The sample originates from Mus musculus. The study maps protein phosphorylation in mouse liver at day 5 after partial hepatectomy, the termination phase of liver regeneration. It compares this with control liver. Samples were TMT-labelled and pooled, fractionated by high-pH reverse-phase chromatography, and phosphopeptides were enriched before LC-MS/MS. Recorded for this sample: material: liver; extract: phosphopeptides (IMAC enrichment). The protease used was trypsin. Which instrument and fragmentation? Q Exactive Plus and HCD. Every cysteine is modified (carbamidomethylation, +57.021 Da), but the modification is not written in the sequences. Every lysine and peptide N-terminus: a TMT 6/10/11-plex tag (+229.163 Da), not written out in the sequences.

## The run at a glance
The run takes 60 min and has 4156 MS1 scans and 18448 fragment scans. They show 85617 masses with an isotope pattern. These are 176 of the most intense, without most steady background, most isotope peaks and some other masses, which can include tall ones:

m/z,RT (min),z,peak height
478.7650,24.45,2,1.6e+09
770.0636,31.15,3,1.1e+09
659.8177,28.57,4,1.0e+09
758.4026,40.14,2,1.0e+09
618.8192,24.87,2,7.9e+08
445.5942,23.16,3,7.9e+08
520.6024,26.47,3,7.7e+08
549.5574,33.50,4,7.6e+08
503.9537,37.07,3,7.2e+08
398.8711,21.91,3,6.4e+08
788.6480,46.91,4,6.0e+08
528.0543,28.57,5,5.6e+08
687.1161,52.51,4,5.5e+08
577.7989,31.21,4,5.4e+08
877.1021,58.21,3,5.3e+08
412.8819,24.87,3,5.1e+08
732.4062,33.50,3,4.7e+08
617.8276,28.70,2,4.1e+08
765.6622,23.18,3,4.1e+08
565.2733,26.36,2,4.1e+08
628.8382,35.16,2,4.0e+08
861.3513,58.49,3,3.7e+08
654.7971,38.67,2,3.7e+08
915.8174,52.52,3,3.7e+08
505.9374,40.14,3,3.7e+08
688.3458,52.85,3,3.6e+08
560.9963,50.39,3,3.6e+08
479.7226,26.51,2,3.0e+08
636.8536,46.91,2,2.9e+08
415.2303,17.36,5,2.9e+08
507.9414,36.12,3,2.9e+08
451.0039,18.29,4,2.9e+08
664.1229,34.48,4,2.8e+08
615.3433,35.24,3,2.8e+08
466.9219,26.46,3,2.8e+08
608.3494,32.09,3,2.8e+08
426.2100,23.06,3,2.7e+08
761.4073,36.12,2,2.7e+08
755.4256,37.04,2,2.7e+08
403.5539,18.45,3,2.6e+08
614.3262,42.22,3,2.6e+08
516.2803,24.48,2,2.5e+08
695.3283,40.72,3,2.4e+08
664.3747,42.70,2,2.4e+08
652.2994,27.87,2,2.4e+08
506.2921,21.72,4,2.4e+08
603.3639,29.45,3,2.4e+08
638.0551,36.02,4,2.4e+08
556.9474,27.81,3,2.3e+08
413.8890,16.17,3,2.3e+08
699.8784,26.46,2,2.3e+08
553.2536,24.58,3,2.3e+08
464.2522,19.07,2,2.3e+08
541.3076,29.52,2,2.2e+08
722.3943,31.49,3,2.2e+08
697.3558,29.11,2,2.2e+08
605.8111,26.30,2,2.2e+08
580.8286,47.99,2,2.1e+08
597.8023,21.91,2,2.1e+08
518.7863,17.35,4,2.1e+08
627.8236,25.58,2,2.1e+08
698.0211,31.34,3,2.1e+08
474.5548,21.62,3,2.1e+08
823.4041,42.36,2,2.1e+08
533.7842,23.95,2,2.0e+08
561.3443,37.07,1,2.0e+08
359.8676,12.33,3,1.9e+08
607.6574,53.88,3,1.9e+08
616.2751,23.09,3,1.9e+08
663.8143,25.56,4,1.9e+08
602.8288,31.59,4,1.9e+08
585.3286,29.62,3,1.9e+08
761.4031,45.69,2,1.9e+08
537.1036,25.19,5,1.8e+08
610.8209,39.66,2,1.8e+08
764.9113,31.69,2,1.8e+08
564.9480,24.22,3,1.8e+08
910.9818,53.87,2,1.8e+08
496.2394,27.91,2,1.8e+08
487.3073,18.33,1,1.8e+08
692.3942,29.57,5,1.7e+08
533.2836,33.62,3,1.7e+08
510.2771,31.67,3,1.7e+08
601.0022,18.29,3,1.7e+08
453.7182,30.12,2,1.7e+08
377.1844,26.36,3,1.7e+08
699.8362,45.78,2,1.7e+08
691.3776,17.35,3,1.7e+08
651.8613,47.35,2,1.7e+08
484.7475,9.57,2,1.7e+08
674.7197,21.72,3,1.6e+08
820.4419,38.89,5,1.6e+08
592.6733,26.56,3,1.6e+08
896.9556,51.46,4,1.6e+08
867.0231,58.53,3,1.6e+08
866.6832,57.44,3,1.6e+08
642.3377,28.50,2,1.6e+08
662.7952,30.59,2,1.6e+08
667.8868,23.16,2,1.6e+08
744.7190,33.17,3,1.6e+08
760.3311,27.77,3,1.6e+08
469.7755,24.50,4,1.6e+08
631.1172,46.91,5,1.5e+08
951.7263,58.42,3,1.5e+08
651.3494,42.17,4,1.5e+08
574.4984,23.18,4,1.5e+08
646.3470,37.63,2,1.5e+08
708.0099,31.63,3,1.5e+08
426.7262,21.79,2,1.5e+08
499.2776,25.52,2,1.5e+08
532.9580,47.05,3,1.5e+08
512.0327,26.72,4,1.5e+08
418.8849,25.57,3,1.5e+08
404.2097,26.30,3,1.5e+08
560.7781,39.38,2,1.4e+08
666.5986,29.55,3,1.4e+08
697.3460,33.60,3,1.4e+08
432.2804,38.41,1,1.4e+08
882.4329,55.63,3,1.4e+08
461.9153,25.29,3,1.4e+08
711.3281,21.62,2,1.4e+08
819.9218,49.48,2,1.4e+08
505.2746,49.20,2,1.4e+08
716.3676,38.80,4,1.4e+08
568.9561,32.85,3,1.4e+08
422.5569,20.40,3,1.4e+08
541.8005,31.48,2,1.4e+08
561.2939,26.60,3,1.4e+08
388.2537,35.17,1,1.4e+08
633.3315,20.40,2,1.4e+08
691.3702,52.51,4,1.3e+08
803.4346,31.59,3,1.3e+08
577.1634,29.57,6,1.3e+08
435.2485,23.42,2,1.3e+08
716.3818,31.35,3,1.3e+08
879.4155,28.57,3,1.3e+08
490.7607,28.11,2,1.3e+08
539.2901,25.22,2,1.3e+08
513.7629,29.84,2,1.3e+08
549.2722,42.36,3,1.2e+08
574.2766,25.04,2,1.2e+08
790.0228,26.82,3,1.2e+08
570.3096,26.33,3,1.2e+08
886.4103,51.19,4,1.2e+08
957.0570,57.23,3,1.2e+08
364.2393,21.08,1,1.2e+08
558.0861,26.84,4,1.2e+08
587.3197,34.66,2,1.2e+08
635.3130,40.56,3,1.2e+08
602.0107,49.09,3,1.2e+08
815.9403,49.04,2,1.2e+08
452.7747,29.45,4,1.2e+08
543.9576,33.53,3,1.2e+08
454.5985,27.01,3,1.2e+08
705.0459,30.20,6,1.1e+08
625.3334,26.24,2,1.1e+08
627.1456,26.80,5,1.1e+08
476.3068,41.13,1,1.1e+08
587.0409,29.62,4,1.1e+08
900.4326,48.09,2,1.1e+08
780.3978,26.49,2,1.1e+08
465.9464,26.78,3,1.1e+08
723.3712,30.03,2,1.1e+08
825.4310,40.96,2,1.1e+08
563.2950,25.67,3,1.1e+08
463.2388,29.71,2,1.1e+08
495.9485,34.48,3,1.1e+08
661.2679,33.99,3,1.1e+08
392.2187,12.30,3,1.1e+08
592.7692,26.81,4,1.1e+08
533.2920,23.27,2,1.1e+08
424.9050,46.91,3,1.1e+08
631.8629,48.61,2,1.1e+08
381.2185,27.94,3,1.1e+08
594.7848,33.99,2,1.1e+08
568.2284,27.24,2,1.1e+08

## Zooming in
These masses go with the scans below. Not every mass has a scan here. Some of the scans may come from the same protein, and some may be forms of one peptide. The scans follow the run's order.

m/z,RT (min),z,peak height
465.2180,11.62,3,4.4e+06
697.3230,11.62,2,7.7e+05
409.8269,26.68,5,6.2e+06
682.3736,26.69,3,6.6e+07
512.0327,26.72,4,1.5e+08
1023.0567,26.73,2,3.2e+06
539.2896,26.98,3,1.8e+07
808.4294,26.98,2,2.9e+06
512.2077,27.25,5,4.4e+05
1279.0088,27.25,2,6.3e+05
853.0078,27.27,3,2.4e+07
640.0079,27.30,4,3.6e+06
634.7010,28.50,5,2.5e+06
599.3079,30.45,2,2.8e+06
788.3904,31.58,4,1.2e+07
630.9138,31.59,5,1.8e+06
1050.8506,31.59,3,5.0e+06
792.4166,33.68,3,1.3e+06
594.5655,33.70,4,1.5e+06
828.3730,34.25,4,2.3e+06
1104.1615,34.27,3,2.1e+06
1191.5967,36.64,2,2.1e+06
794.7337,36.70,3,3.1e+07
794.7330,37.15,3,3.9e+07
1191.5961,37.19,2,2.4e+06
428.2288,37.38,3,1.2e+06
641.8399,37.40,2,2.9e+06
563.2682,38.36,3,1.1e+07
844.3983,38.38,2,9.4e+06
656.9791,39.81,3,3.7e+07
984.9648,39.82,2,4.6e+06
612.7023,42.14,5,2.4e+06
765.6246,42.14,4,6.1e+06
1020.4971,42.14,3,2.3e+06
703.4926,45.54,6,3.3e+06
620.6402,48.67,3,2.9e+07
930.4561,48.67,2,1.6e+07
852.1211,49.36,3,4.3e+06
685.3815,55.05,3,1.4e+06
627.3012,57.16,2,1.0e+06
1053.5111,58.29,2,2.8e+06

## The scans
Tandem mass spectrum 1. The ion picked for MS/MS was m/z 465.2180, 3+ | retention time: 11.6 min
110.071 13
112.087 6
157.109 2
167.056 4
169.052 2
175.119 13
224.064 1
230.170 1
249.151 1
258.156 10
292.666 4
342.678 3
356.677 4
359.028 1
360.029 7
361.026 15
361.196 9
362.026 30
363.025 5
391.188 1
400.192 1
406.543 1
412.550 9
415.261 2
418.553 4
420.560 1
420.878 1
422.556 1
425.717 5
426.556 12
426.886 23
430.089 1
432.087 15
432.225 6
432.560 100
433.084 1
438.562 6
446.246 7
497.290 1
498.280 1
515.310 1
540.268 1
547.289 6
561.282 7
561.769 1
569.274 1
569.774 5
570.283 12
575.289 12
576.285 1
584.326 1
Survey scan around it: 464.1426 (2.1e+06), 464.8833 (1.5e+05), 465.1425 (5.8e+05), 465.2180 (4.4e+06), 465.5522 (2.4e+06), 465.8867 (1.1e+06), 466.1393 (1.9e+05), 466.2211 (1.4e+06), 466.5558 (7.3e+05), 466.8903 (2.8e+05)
Matched peaks: [(175.119, "y1 +R"), (515.310, "y4 +PSR"), (258.156, "y4++"), (446.246, "b2 +SE"), (575.289, "b3 +E"), (356.677, "b4++ +H"), (157.109, "y1-H2O"), (497.290, "y4-H2O"), (498.280, "y4-NH3"), (249.151, "y4-H2O++"), (584.326, "y5-H3PO4"), (292.666, "y5-H3PO4++"), (361.196, "y6-H3PO4++"), (425.717, "y7-H3PO4++"), (391.188, "b5-H3PO4++"), (561.282, "b8-H3PO4++"), (547.289, "a3"), (432.560, "parent-H3PO4+++"), (110.071, "imm(H)"), (112.087, "imm(R-NH3)"), (230.170, "whole tag")]
Ranked matches:
  SEEHS[+79.9663]PSRR	95%

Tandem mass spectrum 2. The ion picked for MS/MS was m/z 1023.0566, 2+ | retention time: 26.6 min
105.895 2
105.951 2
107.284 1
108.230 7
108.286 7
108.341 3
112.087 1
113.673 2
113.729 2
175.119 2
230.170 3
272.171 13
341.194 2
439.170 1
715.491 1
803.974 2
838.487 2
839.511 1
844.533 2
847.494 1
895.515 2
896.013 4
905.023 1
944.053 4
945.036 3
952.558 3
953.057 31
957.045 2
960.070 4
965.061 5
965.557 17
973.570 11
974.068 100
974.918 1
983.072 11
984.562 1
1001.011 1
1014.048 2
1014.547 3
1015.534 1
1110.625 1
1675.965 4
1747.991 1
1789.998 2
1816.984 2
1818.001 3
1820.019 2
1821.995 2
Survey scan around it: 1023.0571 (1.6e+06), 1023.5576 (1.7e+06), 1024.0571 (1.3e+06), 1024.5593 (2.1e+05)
Matched peaks: [(175.119, "y1 +R"), (272.171, "y2 +P"), (439.170, "y3 +S[+79.9663]"), (715.491, "b3 +GAK"), (844.533, "b4 +E"), (973.570, "b5 +E"), (1110.625, "b6 +H"), (803.974, "b11++"), (341.194, "y3-H3PO4"), (1675.965, "b12-H3PO4"), (838.487, "b12-H3PO4++"), (974.068, "parent-H3PO4++"), (1014.048, "parent-H2O++"), (1014.547, "parent-NH3++"), (112.087, "imm(R-NH3)"), (230.170, "whole tag")]
Ranked matches:
  GAKEEHGGLIRS[+79.9663]PR	99%

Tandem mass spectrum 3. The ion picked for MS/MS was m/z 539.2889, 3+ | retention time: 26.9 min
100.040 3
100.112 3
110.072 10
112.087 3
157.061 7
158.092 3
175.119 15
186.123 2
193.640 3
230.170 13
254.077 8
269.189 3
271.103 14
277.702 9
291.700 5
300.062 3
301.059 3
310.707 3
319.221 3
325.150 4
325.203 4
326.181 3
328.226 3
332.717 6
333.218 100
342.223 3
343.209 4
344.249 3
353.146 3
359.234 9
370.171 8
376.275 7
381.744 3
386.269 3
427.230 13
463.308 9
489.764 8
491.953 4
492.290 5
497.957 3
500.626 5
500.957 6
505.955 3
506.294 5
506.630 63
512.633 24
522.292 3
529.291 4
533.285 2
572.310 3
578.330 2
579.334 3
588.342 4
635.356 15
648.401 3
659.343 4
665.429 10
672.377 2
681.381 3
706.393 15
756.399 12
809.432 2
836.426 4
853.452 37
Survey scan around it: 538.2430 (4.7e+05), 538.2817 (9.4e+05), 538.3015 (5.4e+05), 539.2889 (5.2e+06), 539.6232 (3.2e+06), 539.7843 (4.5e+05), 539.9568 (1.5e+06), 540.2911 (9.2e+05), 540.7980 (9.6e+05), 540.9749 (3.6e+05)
Matched peaks: [(175.119, "y1 +R"), (343.209, "y3 +PA"), (572.310, "y5 +QT"), (659.343, "y6 +S"), (756.399, "y7 +P"), (853.452, "y8 +P"), (427.230, "y8++"), (386.269, "b1 +R"), (193.640, "b1++"), (291.700, "b3++ +PV"), (158.092, "y1-NH3"), (326.181, "y3-NH3"), (836.426, "y8-NH3"), (665.429, "b4-H3PO4"), (333.218, "b4-H3PO4++"), (381.744, "b5-H3PO4++"), (588.342, "b9-H3PO4++"), (506.630, "parent-H3PO4+++"), (533.285, "parent-H2O+++"), (112.087, "imm(R-NH3)"), (230.170, "whole tag")]
Ranked matches:
  RPVT[+79.9663]PPSQTPAR	99%

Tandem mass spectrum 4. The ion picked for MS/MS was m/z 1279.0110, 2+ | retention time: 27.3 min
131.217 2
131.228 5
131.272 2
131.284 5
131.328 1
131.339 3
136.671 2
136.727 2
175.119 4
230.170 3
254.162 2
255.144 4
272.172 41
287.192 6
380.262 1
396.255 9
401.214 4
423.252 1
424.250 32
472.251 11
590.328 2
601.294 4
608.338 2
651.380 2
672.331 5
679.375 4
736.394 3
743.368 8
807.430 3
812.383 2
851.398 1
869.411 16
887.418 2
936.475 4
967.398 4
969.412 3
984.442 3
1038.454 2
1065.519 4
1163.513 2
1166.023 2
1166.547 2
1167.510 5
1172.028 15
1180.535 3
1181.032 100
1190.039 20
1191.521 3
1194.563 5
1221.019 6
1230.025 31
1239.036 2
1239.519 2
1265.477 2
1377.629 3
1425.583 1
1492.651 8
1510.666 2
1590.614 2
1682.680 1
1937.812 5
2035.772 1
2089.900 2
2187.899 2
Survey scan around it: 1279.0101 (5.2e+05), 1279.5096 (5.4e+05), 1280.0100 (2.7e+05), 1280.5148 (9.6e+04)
Matched peaks: [(175.119, "y1 +R"), (272.172, "y2 +P"), (401.214, "y3 +E"), (472.251, "y4 +A"), (601.294, "y5 +E"), (672.331, "y6 +A"), (743.368, "y7 +A"), (287.192, "b1 +G"), (424.250, "b2 +H"), (608.338, "b4 +PS"), (679.375, "b5 +A"), (736.394, "b6 +G"), (807.430, "b7 +A"), (936.475, "b8 +E"), (1065.519, "b9 +E"), (1194.563, "b10 +E"), (1590.614, "b14"), (254.162, "y2-H2O"), (255.144, "y2-NH3"), (812.383, "y8-H3PO4"), (869.411, "y9-H3PO4"), (984.442, "y10-H3PO4"), (1265.477, "y13-H3PO4"), (2035.772, "y21-H3PO4"), (590.328, "b4-H2O"), (1377.629, "b13-H3PO4"), (1492.651, "b14-H3PO4"), (396.255, "a2"), (651.380, "a5"), (1230.025, "parent-H3PO4++"), (230.170, "whole tag")]
Ranked matches:
  GHPSAGAEEEGGS[+79.9663]DGS[+79.9663]AAEAEPR	99%

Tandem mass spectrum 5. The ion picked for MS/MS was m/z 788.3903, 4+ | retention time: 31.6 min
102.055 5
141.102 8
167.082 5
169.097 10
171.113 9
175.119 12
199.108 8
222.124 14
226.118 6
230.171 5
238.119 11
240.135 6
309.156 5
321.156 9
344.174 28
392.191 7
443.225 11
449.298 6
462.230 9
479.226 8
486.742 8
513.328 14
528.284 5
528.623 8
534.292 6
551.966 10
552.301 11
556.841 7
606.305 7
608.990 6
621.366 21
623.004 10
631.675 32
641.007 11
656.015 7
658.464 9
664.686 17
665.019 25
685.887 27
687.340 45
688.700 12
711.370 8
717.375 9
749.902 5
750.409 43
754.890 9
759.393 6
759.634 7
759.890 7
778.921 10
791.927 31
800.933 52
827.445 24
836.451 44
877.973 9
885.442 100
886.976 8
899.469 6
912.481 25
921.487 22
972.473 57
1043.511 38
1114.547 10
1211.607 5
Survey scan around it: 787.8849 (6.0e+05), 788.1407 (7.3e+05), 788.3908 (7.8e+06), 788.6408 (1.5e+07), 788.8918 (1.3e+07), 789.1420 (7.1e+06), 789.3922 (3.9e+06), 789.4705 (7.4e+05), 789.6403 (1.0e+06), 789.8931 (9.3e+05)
Matched peaks: [(175.119, "y1 +R"), (462.230, "y4 +SAE"), (687.340, "y6 +PQ"), (344.174, "y6++"), (885.442, "y8 +PT"), (443.225, "y8++"), (972.473, "y9 +S"), (486.742, "y9++"), (1043.511, "y10 +A"), (1114.547, "y11 +A"), (1211.607, "y12 +P"), (606.305, "y12++"), (658.464, "b2 +AK"), (449.298, "b5++ +PAA"), (513.328, "b6++ +Q"), (556.841, "b7++ +S"), (621.366, "b8++ +E"), (685.887, "b9++ +E"), (750.409, "b10++ +E"), (800.933, "b11++ +T"), (836.451, "b12++ +A"), (886.976, "b13++ +T"), (791.927, "b11-H2O++"), (827.445, "b12-H2O++"), (877.973, "b13-H2O++"), (921.487, "b14-H3PO4++"), (141.102, "int. PA-CO"), (169.097, "int. PA"), (171.113, "int. PT-CO"), (199.108, "int. PT"), (226.118, "int. PQ"), (240.135, "int. PAA"), (102.055, "imm(E)"), (230.171, "whole tag")]
Ranked matches:
  AKPAAQSEEETATS[+79.9663]PAASPTPQSAER	70%
  AKPAAQSEEET[+79.9663]ATSPAASPTPQSAER	20%
  AKPAAQSEEETAT[+79.9663]SPAASPTPQSAER	5%
The peaks do not settle the modification site.

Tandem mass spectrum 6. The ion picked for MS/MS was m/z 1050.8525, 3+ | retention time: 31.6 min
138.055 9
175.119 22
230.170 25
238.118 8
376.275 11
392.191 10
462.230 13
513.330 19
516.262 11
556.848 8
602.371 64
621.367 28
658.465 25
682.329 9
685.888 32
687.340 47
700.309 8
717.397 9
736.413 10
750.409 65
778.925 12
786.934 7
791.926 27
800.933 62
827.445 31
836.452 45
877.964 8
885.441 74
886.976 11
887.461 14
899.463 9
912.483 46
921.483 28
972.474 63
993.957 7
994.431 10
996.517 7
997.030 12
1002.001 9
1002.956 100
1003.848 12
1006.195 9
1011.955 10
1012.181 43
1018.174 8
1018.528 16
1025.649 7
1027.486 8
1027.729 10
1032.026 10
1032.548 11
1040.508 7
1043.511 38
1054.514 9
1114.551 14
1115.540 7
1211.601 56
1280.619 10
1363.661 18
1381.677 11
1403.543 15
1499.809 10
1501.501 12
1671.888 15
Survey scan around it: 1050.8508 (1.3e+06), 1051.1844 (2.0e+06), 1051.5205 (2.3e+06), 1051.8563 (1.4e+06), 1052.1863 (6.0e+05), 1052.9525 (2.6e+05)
Matched peaks: [(175.119, "y1 +R"), (462.230, "y4 +SAE"), (687.340, "y6 +PQ"), (885.441, "y8 +PT"), (972.474, "y9 +S"), (1043.511, "y10 +A"), (1114.551, "y11 +A"), (1211.601, "y12 +P"), (658.465, "b2 +AK"), (1025.649, "b6"), (513.330, "b6++"), (556.848, "b7++ +S"), (621.367, "b8++ +E"), (685.888, "b9++ +E"), (1499.809, "b10 +E"), (750.409, "b10++"), (800.933, "b11++ +T"), (1671.888, "b12 +A"), (836.452, "b12++"), (886.976, "b13++ +T"), (1054.514, "b16++ +S[+79.9663]PA"), (1280.619, "y13-H3PO4"), (1381.677, "y14-H3PO4"), (791.926, "b11-H2O++"), (827.445, "b12-H2O++"), (877.964, "b13-H2O++"), (921.483, "b14-H3PO4++"), (230.170, "whole tag")]
Ranked matches:
  AKPAAQSEEETATS[+79.9663]PAASPTPQSAER	98%

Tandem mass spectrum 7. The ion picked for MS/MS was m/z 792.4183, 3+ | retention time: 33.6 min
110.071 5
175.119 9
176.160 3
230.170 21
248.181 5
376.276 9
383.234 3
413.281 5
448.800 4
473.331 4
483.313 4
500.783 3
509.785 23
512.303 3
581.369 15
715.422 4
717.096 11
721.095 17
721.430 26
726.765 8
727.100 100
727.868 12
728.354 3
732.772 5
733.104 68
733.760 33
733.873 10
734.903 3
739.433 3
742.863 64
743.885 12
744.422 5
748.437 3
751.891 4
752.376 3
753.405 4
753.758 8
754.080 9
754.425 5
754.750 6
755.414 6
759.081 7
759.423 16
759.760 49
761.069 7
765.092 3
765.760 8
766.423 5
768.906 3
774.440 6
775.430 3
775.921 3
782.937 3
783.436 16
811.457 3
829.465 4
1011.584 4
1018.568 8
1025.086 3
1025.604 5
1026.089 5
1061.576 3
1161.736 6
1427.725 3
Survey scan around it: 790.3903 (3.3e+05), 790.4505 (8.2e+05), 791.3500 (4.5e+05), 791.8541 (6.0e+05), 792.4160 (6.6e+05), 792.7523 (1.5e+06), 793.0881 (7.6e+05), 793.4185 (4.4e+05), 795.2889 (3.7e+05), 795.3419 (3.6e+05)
Matched peaks: [(376.276, "y1 +K"), (473.331, "y2 +P"), (413.281, "y5++ +PVR"), (448.800, "y6++ +A"), (512.303, "b3 +GPQ"), (383.234, "b5++ +PR"), (483.313, "y7-H3PO4++"), (1161.736, "y9-H3PO4"), (581.369, "y9-H3PO4++"), (748.437, "b5-NH3"), (1018.568, "b8-H3PO4"), (509.785, "b8-H3PO4++"), (759.760, "parent-H3PO4+++"), (230.170, "whole tag")]
Ranked matches:
  GPQPRPSS[+79.9663]PVS[+79.9663]APVRPK	95%

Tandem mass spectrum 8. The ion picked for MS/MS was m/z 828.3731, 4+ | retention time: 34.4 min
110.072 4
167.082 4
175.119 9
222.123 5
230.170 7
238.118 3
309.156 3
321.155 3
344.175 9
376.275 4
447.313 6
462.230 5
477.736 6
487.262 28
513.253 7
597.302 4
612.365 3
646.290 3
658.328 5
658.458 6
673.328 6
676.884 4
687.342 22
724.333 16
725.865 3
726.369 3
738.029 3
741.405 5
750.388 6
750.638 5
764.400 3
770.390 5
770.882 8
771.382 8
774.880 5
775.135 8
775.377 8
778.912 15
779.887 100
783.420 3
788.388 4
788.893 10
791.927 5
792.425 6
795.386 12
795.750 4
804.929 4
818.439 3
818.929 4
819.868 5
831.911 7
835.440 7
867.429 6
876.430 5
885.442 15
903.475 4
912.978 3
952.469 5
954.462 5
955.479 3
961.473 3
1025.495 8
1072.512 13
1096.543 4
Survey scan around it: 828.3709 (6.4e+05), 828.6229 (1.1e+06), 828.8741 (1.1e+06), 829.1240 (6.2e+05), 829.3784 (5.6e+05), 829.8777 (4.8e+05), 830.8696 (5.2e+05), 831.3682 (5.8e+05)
Against scan 6, this peptide measures about 159.93 Da heavier. Shared peaks include that scan's b2, y1, y4, y6 and y8.
Matched peaks: [(175.119, "y1 +R"), (462.230, "y4 +SAE"), (687.342, "y6 +PQ"), (344.175, "y6++"), (788.388, "y7 +T"), (885.442, "y8 +P"), (646.290, "y12++"), (658.458, "b2 +AK"), (725.865, "b9++"), (876.430, "b12++ +ETA"), (867.429, "y8-H2O"), (954.462, "y9-H3PO4"), (477.736, "y9-H3PO4++"), (1025.495, "y10-H3PO4"), (513.253, "y10-H3PO4++"), (1096.543, "y11-H3PO4"), (597.302, "y12-H3PO4++"), (612.365, "b8-H3PO4++"), (676.884, "b9-H3PO4++"), (741.405, "b10-H3PO4++"), (791.927, "b11-H3PO4++"), (831.911, "b11-H2O++"), (961.473, "b14-H3PO4++"), (230.170, "whole tag"), (726.369, "b9++ M+1"), (792.425, "b11-H3PO4++ M+1")]
Ranked matches:
  AKPAAQS[+79.9663]EEETATS[+79.9663]PAAS[+79.9663]PTPQSAER	90%
  AKPAAQS[+79.9663]EEETAT[+79.9663]SPAAS[+79.9663]PTPQSAER	5%
The peaks do not settle the modification site.

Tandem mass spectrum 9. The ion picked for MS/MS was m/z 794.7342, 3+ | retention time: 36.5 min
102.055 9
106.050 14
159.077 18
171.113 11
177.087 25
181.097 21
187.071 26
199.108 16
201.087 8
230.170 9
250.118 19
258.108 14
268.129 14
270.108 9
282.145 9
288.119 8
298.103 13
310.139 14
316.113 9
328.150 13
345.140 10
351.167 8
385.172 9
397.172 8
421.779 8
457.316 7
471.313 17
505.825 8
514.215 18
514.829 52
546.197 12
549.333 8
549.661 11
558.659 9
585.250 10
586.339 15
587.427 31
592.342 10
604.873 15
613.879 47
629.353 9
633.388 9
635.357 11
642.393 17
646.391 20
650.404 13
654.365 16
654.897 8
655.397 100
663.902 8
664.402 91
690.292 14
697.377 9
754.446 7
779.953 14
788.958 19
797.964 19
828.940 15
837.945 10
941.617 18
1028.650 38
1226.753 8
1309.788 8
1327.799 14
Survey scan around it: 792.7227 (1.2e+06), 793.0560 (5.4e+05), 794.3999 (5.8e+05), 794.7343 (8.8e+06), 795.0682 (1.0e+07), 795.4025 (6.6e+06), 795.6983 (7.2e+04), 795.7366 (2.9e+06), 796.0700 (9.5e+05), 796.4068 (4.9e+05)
Matched peaks: [(106.050, "y1 +S"), (177.087, "y2 +A"), (690.292, "y7"), (587.427, "b1 +K"), (421.779, "b4++ +PAS"), (941.617, "b5 +V"), (471.313, "b5++"), (1028.650, "b6 +S"), (514.829, "b6++"), (1226.753, "b8 +PT"), (613.879, "b8++"), (1327.799, "b9 +T"), (664.402, "b9++"), (159.077, "y2-H2O"), (288.119, "y3-H2O"), (345.140, "y4-H2O"), (505.825, "b6-H2O++"), (604.873, "b8-H2O++"), (1309.788, "b9-H2O"), (655.397, "b9-H2O++"), (754.446, "b11-H3PO4++"), (797.964, "b12-H3PO4++"), (837.945, "b12-H2O++"), (171.113, "int. PT-CO"), (181.097, "int. PT-H2O"), (187.071, "int. EG"), (199.108, "int. PT"), (201.087, "int. EA"), (258.108, "int. GEA"), (298.103, "int. EGE-H2O"), (310.139, "int. PTE-H2O"), (316.113, "int. EGE"), (328.150, "int. PTE"), (385.172, "int. PTEG"), (514.215, "int. PTEGE"), (585.250, "int. PTEGEA"), (102.055, "imm(E)"), (230.170, "whole tag")]
Ranked matches:
  KPASVSPTTPT[+79.9663]SPTEGEAS	50%
  KPASVSPTTPTS[+79.9663]PTEGEAS	40%
  KPASVSPTT[+79.9663]PTSPTEGEAS	5%
The peaks do not settle the modification site.

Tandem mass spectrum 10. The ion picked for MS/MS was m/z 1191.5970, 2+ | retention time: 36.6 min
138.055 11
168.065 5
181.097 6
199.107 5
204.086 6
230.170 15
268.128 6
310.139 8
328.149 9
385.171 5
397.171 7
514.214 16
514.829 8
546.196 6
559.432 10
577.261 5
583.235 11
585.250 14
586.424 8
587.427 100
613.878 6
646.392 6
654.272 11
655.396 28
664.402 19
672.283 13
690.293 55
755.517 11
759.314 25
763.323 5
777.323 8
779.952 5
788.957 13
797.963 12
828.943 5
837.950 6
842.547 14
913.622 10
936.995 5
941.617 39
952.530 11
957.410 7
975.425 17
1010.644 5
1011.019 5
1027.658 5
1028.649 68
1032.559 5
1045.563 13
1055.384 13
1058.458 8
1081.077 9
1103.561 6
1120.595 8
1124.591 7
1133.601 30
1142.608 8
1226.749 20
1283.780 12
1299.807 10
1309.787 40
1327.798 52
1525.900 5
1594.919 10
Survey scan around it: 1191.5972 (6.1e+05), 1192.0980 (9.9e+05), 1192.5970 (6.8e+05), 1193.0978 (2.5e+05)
Matched peaks: [(690.293, "y7"), (1055.384, "y10 +PTS[+79.9663]"), (587.427, "b1 +K"), (755.517, "b3 +PA"), (842.547, "b4 +S"), (941.617, "b5 +V"), (1028.649, "b6 +S"), (1226.749, "b8 +PT"), (1327.798, "b9 +T"), (664.402, "b9++"), (1525.900, "b11 +PT"), (1103.561, "b17++"), (672.283, "y7-H2O"), (759.314, "y8-H3PO4"), (957.410, "y10-H3PO4"), (1058.458, "y11-H3PO4"), (1010.644, "b6-H2O"), (1309.787, "b9-H2O"), (655.396, "b9-H2O++"), (1594.919, "b12-H3PO4"), (797.963, "b12-H3PO4++"), (837.950, "b12-H2O++"), (936.995, "b14-H2O++"), (559.432, "a1"), (913.622, "a5"), (1299.807, "a9"), (1142.608, "parent-H3PO4++"), (181.097, "int. PT-H2O"), (199.107, "int. PT"), (310.139, "int. PTE-H2O"), (328.149, "int. PTE"), (385.171, "int. PTEG"), (514.214, "int. PTEGE"), (585.250, "int. PTEGEA"), (230.170, "whole tag")]
Ranked matches:
  KPASVSPTTPTS[+79.9663]PTEGEAS	98%

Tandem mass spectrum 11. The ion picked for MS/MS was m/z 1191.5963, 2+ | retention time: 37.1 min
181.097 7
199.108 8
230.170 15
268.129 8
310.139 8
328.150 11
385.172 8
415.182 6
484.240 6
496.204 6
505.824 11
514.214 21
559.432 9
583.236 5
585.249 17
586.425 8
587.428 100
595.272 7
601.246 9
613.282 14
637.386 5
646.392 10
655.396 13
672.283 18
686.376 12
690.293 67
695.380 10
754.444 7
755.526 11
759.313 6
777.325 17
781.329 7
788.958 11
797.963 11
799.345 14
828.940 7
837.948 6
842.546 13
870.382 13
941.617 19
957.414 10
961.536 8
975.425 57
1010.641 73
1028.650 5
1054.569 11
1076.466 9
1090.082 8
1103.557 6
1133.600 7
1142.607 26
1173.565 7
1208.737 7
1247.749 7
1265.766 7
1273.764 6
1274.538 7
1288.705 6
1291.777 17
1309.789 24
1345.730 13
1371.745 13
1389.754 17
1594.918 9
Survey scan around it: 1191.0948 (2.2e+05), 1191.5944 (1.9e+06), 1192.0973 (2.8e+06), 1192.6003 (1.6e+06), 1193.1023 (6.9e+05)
The same precursor as scan 10. A modification may sit on another residue here, which would move the fragments between the two sites. The peaks in common include that scan's b1, b4, b5, b17++ and y7.
Matched peaks: [(690.293, "y7"), (777.325, "y8 +S"), (975.425, "y10 +PT"), (1076.466, "y11 +T"), (587.428, "b1 +K"), (842.546, "b4 +PAS"), (941.617, "b5 +V"), (1103.557, "b17++"), (672.283, "y7-H2O"), (759.313, "y8-H2O"), (957.414, "y10-H2O"), (1010.641, "b6-H3PO4"), (1208.737, "b8-H3PO4"), (1288.705, "b8-H2O"), (1309.789, "b9-H3PO4"), (1389.754, "b9-H2O"), (655.396, "b9-H3PO4++"), (695.380, "b9-H2O++"), (754.444, "b11-H3PO4++"), (1594.918, "b12-H3PO4"), (797.963, "b12-H3PO4++"), (837.948, "b12-H2O++"), (961.536, "b15-H3PO4++"), (1054.569, "b17-H3PO4++"), (1090.082, "b18-H3PO4++"), (559.432, "a1"), (1142.607, "parent-H3PO4++"), (181.097, "int. PT-H2O"), (199.108, "int. PT"), (310.139, "int. PTE-H2O"), (328.150, "int. PTE"), (385.172, "int. PTEG"), (415.182, "int. SPTE"), (484.240, "int. PTSPT"), (514.214, "int. PTEGE"), (585.249, "int. PTEGEA"), (613.282, "int. PTSPTE"), (230.170, "whole tag")]
Ranked matches:
  KPASVS[+79.9663]PTTPTSPTEGEAS	95%

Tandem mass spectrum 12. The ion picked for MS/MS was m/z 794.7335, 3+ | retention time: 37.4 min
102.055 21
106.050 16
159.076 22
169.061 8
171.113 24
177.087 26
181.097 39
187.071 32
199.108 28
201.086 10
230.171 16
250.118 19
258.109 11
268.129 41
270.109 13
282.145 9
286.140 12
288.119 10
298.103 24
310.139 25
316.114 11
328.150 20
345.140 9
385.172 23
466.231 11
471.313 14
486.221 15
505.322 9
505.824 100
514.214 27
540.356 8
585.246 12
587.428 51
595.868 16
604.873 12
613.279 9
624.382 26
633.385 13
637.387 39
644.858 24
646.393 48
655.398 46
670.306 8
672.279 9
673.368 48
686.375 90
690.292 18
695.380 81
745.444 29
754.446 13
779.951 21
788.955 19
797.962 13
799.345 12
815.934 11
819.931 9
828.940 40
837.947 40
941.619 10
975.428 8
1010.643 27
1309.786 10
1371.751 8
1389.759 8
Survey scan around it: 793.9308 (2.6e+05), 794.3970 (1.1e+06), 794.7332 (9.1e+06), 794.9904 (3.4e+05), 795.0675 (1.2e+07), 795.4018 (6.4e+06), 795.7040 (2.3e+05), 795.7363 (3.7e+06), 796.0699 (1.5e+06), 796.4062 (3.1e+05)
The same neutral mass as scan 11, at another charge and at about the same time. The peaks in common include that scan's b1, b5, y7 and y10.
Matched peaks: [(106.050, "y1 +S"), (177.087, "y2 +A"), (690.292, "y7"), (975.428, "y10 +PTS"), (587.428, "b1 +K"), (941.619, "b5"), (471.313, "b5++"), (159.076, "y2-H2O"), (288.119, "y3-H2O"), (345.140, "y4-H2O"), (672.279, "y7-H2O"), (1010.643, "b6-H3PO4"), (505.824, "b6-H3PO4++"), (604.873, "b8-H3PO4++"), (644.858, "b8-H2O++"), (1309.786, "b9-H3PO4"), (1389.759, "b9-H2O"), (655.398, "b9-H3PO4++"), (695.380, "b9-H2O++"), (754.446, "b11-H3PO4++"), (797.962, "b12-H3PO4++"), (837.947, "b12-H2O++"), (258.109, "int. GEA"), (268.129, "int. PTS-H2O"), (286.140, "int. PTS"), (298.103, "int. EGE-H2O"), (310.139, "int. PTE-H2O"), (316.114, "int. EGE"), (328.150, "int. PTE"), (385.172, "int. PTEG"), (514.214, "int. PTEGE"), (613.279, "int. PTSPTE"), (102.055, "imm(E)"), (230.171, "whole tag")]
Ranked matches:
  KPASVS[+79.9663]PTTPTSPTEGEAS	99%

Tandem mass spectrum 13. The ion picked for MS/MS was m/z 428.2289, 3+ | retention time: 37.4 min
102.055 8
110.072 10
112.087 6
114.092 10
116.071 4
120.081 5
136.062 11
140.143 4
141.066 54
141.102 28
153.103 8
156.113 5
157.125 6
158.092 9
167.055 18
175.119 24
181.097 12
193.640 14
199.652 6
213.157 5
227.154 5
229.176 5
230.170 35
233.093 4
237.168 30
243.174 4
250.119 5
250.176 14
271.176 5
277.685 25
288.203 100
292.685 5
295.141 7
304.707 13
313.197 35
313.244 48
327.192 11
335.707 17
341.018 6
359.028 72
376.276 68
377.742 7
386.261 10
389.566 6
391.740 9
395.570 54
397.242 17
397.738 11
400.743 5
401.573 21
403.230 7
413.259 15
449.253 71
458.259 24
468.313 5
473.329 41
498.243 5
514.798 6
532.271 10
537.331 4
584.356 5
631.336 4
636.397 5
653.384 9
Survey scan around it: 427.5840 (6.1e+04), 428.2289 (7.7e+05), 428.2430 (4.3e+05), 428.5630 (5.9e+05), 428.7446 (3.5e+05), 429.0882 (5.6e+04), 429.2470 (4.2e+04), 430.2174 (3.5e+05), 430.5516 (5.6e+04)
Matched peaks: [(175.119, "y1 +R"), (288.203, "y2 +L"), (403.230, "y3 +D"), (532.271, "y4 +E"), (631.336, "y5 +V"), (193.640, "b1++ +R"), (243.174, "b2++ +V"), (498.243, "b6++"), (158.092, "y1-NH3"), (271.176, "y2-NH3"), (468.313, "b2-NH3"), (277.685, "b3-H3PO4++"), (391.740, "b5-H3PO4++"), (449.253, "b6-H3PO4++"), (395.570, "parent-H3PO4+++"), (102.055, "imm(E)"), (112.087, "imm(R-NH3)"), (230.170, "whole tag")]
Ranked matches:
  RVS[+79.9663]VEDLR	99%

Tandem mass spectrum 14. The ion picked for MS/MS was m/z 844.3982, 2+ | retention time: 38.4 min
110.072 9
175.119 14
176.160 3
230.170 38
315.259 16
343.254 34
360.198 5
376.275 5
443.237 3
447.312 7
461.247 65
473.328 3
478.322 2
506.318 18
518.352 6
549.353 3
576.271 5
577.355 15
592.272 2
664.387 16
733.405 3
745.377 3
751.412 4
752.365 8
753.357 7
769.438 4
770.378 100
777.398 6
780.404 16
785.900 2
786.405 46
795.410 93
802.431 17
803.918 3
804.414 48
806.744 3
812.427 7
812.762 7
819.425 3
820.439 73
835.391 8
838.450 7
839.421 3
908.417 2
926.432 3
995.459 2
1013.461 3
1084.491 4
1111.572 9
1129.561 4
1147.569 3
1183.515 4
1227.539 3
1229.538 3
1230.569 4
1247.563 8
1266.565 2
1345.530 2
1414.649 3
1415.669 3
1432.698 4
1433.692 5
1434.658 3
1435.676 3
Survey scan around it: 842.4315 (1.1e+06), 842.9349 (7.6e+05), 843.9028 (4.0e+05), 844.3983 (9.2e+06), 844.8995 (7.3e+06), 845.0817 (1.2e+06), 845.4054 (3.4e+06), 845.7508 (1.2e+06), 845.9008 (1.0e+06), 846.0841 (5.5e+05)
Matched peaks: [(175.119, "y1 +R"), (360.198, "y3 +GQ"), (461.247, "y4 +T"), (576.271, "y5 +D"), (770.378, "y7 +PP"), (1345.530, "y12"), (343.254, "b1 +I"), (506.318, "b2 +Y"), (577.355, "b3 +A"), (664.387, "b4 +S"), (751.412, "b5 +S"), (1227.539, "b9"), (443.237, "y4-H2O"), (752.365, "y7-H2O"), (753.357, "y7-NH3"), (926.432, "y9-H3PO4"), (1013.461, "y10-H3PO4"), (1084.491, "y11-H3PO4"), (1247.563, "y12-H3PO4"), (733.405, "b5-H2O"), (820.439, "b6-H3PO4"), (1129.561, "b9-H3PO4"), (315.259, "a1"), (478.322, "a2"), (549.353, "a3"), (795.410, "parent-H3PO4++"), (835.391, "parent-H2O++"), (230.170, "whole tag")]
Ranked matches:
  IYASSS[+79.9663]PPDTGQR	98%

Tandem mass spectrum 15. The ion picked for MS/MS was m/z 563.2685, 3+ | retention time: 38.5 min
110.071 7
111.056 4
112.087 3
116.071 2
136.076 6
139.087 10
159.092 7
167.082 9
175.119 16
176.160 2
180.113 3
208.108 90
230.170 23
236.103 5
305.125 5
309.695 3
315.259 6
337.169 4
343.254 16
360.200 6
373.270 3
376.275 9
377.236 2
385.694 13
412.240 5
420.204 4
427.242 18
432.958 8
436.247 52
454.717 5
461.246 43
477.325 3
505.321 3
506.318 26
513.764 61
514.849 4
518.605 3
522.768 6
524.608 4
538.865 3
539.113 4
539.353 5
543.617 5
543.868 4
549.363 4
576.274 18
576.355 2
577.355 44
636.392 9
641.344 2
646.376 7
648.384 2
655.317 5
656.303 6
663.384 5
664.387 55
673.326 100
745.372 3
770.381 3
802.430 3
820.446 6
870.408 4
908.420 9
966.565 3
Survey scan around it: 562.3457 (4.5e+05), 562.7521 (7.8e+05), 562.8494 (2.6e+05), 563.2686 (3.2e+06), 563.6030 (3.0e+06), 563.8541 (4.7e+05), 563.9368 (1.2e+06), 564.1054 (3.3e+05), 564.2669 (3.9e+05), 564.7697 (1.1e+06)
The same neutral mass as scan 14, in a different charge state and at about the same time. Recurring here: scan 14's b2, b3, b4, y1, y3, y4, y5 and y7.
Matched peaks: [(175.119, "y1 +R"), (360.200, "y3 +GQ"), (461.246, "y4 +T"), (576.274, "y5 +D"), (673.326, "y6 +P"), (337.169, "y6++"), (770.381, "y7 +P"), (385.694, "y7++"), (343.254, "b1 +I"), (506.318, "b2 +Y"), (577.355, "b3 +A"), (664.387, "b4 +S"), (655.317, "y6-H2O"), (656.303, "y6-NH3"), (420.204, "y8-H3PO4++"), (646.376, "b4-H2O"), (820.446, "b6-H3PO4"), (315.259, "a1"), (549.363, "a3"), (636.392, "a4"), (112.087, "imm(R-NH3)"), (136.076, "imm(Y)"), (230.170, "whole tag")]
Ranked matches:
  IYASSS[+79.9663]PPDTGQR	98%

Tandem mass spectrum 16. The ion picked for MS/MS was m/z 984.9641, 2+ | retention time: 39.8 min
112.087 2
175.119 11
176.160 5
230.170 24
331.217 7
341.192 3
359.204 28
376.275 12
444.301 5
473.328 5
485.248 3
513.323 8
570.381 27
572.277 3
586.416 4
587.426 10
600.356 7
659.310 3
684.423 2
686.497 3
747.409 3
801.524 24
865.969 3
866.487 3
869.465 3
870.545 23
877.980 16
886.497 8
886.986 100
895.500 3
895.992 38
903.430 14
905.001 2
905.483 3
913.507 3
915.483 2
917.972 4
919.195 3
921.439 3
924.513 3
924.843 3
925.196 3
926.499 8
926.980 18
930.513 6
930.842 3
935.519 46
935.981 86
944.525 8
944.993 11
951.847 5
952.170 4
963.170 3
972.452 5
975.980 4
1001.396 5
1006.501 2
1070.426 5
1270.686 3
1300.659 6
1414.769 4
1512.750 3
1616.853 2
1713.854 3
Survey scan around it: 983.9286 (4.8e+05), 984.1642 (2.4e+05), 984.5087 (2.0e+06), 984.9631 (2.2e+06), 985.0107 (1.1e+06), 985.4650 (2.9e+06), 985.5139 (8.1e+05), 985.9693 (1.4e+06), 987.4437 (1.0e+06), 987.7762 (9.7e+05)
Matched peaks: [(175.119, "y1 +R"), (359.204, "y3 +PS"), (587.426, "b1 +K"), (686.497, "b2 +V"), (801.524, "b3 +D"), (341.192, "y3-H2O"), (485.248, "y5-H3PO4"), (572.277, "y6-H3PO4"), (659.310, "y7-H3PO4"), (903.430, "y9-H3PO4"), (1070.426, "y10-H3PO4"), (870.545, "b4-H3PO4"), (1512.750, "b10-H3PO4"), (935.981, "parent-H3PO4++"), (112.087, "imm(R-NH3)"), (230.170, "whole tag")]
Ranked matches:
  KVDS[+79.9663]PFSSGS[+79.9663]PSR	95%

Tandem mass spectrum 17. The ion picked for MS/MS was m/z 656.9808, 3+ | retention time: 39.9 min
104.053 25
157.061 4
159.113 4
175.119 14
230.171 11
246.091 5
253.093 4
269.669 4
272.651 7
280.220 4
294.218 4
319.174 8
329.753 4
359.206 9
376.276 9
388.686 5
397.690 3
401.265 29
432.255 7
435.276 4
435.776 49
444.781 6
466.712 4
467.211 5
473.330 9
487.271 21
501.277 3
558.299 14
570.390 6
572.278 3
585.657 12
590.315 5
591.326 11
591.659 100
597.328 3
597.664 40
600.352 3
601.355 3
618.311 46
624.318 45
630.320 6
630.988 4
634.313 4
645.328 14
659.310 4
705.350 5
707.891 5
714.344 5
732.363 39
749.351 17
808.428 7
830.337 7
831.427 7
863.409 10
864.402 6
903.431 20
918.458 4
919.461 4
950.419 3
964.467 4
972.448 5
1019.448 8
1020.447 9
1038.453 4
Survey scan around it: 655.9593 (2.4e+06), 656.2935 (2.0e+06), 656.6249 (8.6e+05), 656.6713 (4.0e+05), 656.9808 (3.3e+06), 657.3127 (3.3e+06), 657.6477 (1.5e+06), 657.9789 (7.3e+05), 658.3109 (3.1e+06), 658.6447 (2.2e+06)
Matched peaks: [(175.119, "y1 +R"), (359.206, "y3 +PS"), (294.218, "b1++ +K"), (401.265, "b3++ +VD"), (572.278, "y6-H3PO4"), (659.310, "y7-H3PO4"), (903.431, "y9-H3PO4"), (435.776, "b4-H3PO4++"), (601.355, "b7-H3PO4++"), (624.318, "parent-H3PO4+++"), (230.171, "whole tag")]
Ranked matches:
  KVDS[+79.9663]PFSSGS[+79.9663]PSR	65%
  KVDS[+79.9663]PFSS[+79.9663]GSPSR	30%
  KVDS[+79.9663]PFS[+79.9663]SGSPSR	5%
The peaks do not settle the modification site.

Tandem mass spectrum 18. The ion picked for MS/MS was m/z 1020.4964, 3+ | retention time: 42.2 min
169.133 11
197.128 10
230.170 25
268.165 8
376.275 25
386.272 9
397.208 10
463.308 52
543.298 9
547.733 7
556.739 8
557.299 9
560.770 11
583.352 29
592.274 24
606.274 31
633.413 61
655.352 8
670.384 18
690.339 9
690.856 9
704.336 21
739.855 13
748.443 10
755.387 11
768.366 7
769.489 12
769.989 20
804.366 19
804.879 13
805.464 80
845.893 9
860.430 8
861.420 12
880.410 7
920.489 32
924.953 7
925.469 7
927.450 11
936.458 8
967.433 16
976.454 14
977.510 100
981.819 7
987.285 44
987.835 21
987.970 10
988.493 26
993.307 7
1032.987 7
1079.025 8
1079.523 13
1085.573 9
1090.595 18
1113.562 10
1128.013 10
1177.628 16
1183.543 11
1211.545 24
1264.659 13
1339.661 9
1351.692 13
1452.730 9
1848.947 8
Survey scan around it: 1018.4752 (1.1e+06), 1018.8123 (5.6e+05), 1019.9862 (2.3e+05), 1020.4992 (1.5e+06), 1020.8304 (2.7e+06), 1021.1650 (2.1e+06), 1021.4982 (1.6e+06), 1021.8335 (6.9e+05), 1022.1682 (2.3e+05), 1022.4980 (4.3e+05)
Matched peaks: [(376.275, "y1 +K"), (463.308, "y2 +S"), (633.413, "y4 +GI"), (748.443, "y5 +D"), (805.464, "y6 +G"), (920.489, "y7 +N[+0.9840]"), (977.510, "y8 +G"), (1090.595, "y9 +I"), (1177.628, "y10 +S"), (1264.659, "y11 +S"), (1351.692, "y12 +S"), (1452.730, "y13 +T"), (1848.947, "y17"), (386.272, "b1 +R"), (768.366, "b4 +QS[+79.9663]S"), (556.739, "b7++ +PSC"), (1211.545, "b8 +V"), (606.274, "b8++"), (704.336, "b10++ +PV"), (739.855, "b11++ +A"), (1128.013, "b19++"), (583.352, "b3-H3PO4"), (670.384, "b4-H3PO4"), (547.733, "b7-H2O++"), (1113.562, "b8-H3PO4"), (655.352, "b10-H3PO4++"), (755.387, "b12-H3PO4++"), (845.893, "b13-H2O++"), (936.458, "b16-H3PO4++"), (1032.987, "b17-H2O++"), (1079.025, "b19-H3PO4++"), (1183.543, "a8"), (987.835, "parent-H3PO4+++"), (169.133, "int. VP-CO"), (197.128, "int. VP"), (268.165, "int. PVA"), (397.208, "int. PVAE"), (230.170, "whole tag"), (1079.523, "b19-H3PO4++ M+1")]
Ranked matches:
  RQS[+79.9663]SPSCVPVAETSSSIGN[+0.9840]GDGISK	90%

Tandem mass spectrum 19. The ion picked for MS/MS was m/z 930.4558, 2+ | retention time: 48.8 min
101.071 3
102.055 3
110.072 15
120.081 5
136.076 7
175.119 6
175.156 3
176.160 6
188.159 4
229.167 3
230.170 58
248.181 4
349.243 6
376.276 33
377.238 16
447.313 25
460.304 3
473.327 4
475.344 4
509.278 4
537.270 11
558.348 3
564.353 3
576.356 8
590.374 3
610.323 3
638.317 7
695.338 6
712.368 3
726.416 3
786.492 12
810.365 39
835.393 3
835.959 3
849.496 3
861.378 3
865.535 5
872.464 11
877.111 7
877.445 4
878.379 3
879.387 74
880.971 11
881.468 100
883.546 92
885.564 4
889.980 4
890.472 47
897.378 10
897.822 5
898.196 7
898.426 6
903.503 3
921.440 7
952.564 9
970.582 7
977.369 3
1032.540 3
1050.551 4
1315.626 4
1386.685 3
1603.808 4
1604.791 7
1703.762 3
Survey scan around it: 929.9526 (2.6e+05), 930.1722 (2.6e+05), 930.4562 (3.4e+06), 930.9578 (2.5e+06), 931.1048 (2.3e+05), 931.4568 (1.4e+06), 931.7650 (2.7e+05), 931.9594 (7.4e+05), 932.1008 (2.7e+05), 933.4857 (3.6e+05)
Matched peaks: [(376.276, "y1 +K"), (447.313, "y2 +A"), (576.356, "y3 +E"), (786.492, "y5 +PL"), (883.546, "y6 +P"), (1050.551, "y7 +S[+79.9663]"), (377.238, "b1 +F"), (537.270, "b2 +C"), (638.317, "b3 +T"), (695.338, "b4 +G"), (810.365, "b5 +D"), (977.369, "b6 +S[+79.9663]"), (558.348, "y3-H2O"), (865.535, "y6-H2O"), (952.564, "y7-H3PO4"), (1032.540, "y7-H2O"), (879.387, "b6-H3PO4"), (1315.626, "b10-H3PO4"), (349.243, "a1"), (509.278, "a2"), (610.323, "a3"), (881.468, "parent-H3PO4++"), (102.055, "imm(E)"), (120.081, "imm(F)"), (230.170, "whole tag")]
Ranked matches:
  FCTGDS[+79.9663]PPLEAK	99%

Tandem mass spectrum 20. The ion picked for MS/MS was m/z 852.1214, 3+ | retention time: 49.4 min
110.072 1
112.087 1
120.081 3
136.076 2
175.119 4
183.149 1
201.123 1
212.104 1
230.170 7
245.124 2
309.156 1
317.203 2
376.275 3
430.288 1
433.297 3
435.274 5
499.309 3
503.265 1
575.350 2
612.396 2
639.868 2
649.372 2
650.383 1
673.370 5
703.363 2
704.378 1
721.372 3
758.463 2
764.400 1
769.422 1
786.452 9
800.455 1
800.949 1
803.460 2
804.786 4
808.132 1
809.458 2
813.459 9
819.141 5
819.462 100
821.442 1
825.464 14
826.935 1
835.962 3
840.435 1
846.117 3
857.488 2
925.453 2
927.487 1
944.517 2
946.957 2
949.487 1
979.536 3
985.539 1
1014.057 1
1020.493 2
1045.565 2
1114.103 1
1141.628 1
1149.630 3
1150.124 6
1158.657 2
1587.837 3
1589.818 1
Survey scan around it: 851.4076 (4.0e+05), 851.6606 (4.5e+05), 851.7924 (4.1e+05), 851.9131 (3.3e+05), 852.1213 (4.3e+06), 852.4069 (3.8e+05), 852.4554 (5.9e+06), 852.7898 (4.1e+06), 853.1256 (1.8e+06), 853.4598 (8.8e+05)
Matched peaks: [(175.119, "y1 +R"), (575.350, "y5"), (786.452, "y7 +PN"), (857.488, "y8 +A"), (944.517, "y9 +S"), (1045.565, "y10 +T"), (1158.657, "y11 +L"), (1587.837, "y16"), (979.536, "y19++ +LTR"), (317.203, "b1 +S"), (430.288, "b2 +I"), (245.124, "y2-NH3"), (769.422, "y7-NH3"), (927.487, "y9-NH3"), (1141.628, "y11-NH3"), (1014.057, "y20-H3PO4++"), (499.309, "b3-H3PO4"), (612.396, "b4-H3PO4"), (435.274, "b6-H3PO4++"), (800.455, "b14-H3PO4++"), (840.435, "b14-H2O++"), (835.962, "b15-H3PO4++"), (819.462, "parent-H3PO4+++"), (846.117, "parent-H2O+++"), (201.123, "int. SI"), (212.104, "int. PN"), (112.087, "imm(R-NH3)"), (230.170, "whole tag"), (800.949, "b14-H3PO4++ M+1")]
Ranked matches:
  SIS[+79.9663]LTRPGSSTLTSAPNSILSR	95%

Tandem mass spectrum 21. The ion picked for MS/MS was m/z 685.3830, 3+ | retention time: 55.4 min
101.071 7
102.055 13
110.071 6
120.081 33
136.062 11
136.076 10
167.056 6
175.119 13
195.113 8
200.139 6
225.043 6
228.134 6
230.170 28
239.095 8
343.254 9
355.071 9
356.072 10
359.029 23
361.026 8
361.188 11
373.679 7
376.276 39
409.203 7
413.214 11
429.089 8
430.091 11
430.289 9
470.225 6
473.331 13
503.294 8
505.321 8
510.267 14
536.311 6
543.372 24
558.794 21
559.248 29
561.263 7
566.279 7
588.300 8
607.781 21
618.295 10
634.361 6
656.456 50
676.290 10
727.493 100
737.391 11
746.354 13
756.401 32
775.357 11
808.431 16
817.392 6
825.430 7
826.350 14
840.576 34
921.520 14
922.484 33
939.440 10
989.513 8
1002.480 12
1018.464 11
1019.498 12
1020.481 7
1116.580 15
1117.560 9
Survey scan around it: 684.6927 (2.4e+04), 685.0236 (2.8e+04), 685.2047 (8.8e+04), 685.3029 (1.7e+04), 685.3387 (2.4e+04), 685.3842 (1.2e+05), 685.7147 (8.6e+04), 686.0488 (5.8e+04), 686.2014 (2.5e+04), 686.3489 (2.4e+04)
Matched peaks: [(175.119, "y1 +R"), (756.401, "y7"), (607.781, "y11++"), (343.254, "b1 +L"), (430.289, "b2 +S"), (543.372, "b3 +L"), (656.456, "b4 +L"), (727.493, "b5 +A"), (840.576, "b6 +L"), (413.214, "y8-H3PO4++"), (510.267, "y10-H3PO4++"), (1116.580, "y11-H3PO4"), (558.794, "y11-H3PO4++"), (195.113, "int. PP"), (101.071, "imm(Q)"), (230.170, "whole tag")]
Ranked matches:
  LSLLALPPPS[+79.9663]PTTQGPR	98%

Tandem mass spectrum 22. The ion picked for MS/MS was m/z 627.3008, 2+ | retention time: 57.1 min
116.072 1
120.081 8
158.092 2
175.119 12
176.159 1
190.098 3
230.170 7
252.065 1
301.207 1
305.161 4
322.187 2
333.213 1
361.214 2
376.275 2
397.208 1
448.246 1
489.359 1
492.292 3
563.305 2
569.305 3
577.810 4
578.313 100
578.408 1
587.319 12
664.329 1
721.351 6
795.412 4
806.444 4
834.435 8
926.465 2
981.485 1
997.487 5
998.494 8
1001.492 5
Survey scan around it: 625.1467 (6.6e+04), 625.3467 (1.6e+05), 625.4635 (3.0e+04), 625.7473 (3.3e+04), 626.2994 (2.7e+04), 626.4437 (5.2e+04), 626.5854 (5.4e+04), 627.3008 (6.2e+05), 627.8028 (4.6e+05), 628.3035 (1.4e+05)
Matched peaks: [(175.119, "y1 +R"), (322.187, "y2 +F"), (492.292, "y4 +GI"), (361.214, "b1 +M"), (448.246, "b2 +S"), (158.092, "y1-NH3"), (305.161, "y2-NH3"), (795.412, "y7-H3PO4"), (664.329, "b4-H3PO4"), (721.351, "b5-H3PO4"), (834.435, "b6-H3PO4"), (333.213, "a1"), (578.313, "parent-H3PO4++"), (120.081, "imm(F)"), (230.170, "whole tag")]
Ranked matches:
  MSFS[+79.9663]GIFR	95%

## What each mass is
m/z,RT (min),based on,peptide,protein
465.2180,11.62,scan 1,SEEHS[+79.9663]PSRR,Rbm12b1 (or a close relative)
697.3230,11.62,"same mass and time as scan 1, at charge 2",SEEHS[+79.9663]PSRR,Rbm12b1 (or a close relative)
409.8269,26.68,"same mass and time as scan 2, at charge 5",GAKEEHGGLIRS[+79.9663]PR,U2af2
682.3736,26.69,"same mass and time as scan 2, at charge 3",GAKEEHGGLIRS[+79.9663]PR,U2af2
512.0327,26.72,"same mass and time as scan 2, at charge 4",GAKEEHGGLIRS[+79.9663]PR,U2af2
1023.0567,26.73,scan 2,GAKEEHGGLIRS[+79.9663]PR,U2af2
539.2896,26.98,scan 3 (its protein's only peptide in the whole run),RPVT[+79.9663]PPSQTPAR,Tssc4 (rests on one peptide)
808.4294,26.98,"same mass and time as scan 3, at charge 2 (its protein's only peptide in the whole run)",RPVT[+79.9663]PPSQTPAR,Tssc4 (rests on one peptide)
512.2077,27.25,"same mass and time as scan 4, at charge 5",GHPSAGAEEEGGS[+79.9663]DGS[+79.9663]AAEAEPR,Eif3b
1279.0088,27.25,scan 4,GHPSAGAEEEGGS[+79.9663]DGS[+79.9663]AAEAEPR,Eif3b
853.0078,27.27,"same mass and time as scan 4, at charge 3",GHPSAGAEEEGGS[+79.9663]DGS[+79.9663]AAEAEPR,Eif3b
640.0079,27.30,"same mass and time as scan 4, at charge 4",GHPSAGAEEEGGS[+79.9663]DGS[+79.9663]AAEAEPR,Eif3b
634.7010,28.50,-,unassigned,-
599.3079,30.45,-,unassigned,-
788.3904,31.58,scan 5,AKPAAQSEEETATS[+79.9663]PAASPTPQSAER (site uncertain),Eif3b
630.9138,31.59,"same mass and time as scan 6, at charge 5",AKPAAQSEEETATS[+79.9663]PAASPTPQSAER,Eif3b
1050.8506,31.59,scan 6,AKPAAQSEEETATS[+79.9663]PAASPTPQSAER,Eif3b
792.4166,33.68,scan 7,GPQPRPSS[+79.9663]PVS[+79.9663]APVRPK,Prkag2
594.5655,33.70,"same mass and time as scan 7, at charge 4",GPQPRPSS[+79.9663]PVS[+79.9663]APVRPK,Prkag2
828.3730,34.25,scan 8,AKPAAQS[+79.9663]EEETATS[+79.9663]PAAS[+79.9663]PTPQSAER (site uncertain),Eif3b
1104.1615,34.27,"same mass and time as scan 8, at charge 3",AKPAAQS[+79.9663]EEETATS[+79.9663]PAAS[+79.9663]PTPQSAER (site uncertain),Eif3b
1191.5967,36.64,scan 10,KPASVSPTTPTS[+79.9663]PTEGEAS,Dync1li1
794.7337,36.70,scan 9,KPASVSPTTPT[+79.9663]SPTEGEAS (site uncertain),Dync1li1
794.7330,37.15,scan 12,KPASVS[+79.9663]PTTPTSPTEGEAS,Dync1li1
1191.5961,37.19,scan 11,KPASVS[+79.9663]PTTPTSPTEGEAS,Dync1li1
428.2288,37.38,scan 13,RVS[+79.9663]VEDLR,Rbm12b1 (or a close relative)
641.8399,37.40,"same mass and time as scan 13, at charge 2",RVS[+79.9663]VEDLR,Rbm12b1 (or a close relative)
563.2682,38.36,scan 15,IYASSS[+79.9663]PPDTGQR,Prkag2
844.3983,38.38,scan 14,IYASSS[+79.9663]PPDTGQR,Prkag2
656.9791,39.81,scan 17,KVDS[+79.9663]PFSSGS[+79.9663]PSR (site uncertain),Prkag2
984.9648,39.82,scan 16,KVDS[+79.9663]PFSSGS[+79.9663]PSR,Prkag2
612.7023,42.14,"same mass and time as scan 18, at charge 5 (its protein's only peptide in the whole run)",RQS[+79.9663]SPSCVPVAETSSSIGN[+0.9840]GDGISK,Map4k5 (rests on one peptide)
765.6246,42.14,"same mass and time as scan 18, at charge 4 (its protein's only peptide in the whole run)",RQS[+79.9663]SPSCVPVAETSSSIGN[+0.9840]GDGISK,Map4k5 (rests on one peptide)
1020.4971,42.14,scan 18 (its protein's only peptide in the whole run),RQS[+79.9663]SPSCVPVAETSSSIGN[+0.9840]GDGISK,Map4k5 (rests on one peptide)
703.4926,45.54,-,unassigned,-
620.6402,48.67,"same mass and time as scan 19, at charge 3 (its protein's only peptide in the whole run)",FCTGDS[+79.9663]PPLEAK,Sowahc (rests on one peptide)
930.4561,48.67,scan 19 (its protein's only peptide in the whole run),FCTGDS[+79.9663]PPLEAK,Sowahc (rests on one peptide)
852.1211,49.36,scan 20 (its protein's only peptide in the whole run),SIS[+79.9663]LTRPGSSTLTSAPNSILSR,Plekha2 (rests on one peptide)
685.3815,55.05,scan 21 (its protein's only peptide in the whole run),LSLLALPPPS[+79.9663]PTTQGPR,Pitpnm2 (rests on one peptide)
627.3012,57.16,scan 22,MSFS[+79.9663]GIFR,Prkag2
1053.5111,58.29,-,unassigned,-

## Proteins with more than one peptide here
- Scans 1 and 13: 2 peptides of RNA-binding protein 12B-A (Rbm12b1, Q80YR9). These scans cover residues 250-258 and 681-688 of its 836 residues. Each could also come from a close relative.
- Scans 4, 5, 6 and 8: 2 peptides of Eukaryotic translation initiation factor 3 subunit B (Eif3b, Q8JZQ9). These scans cover residues 62-87 and 108-130 of its 803 residues.
- Scans 7, 14, 15, 16, 17 and 22: 4 peptides of 5'-AMP-activated protein kinase subunit gamma-2 (Prkag2, Q91WG5). These scans cover residues 62-74, 80-96, 121-128 and 191-203 of its 566 residues.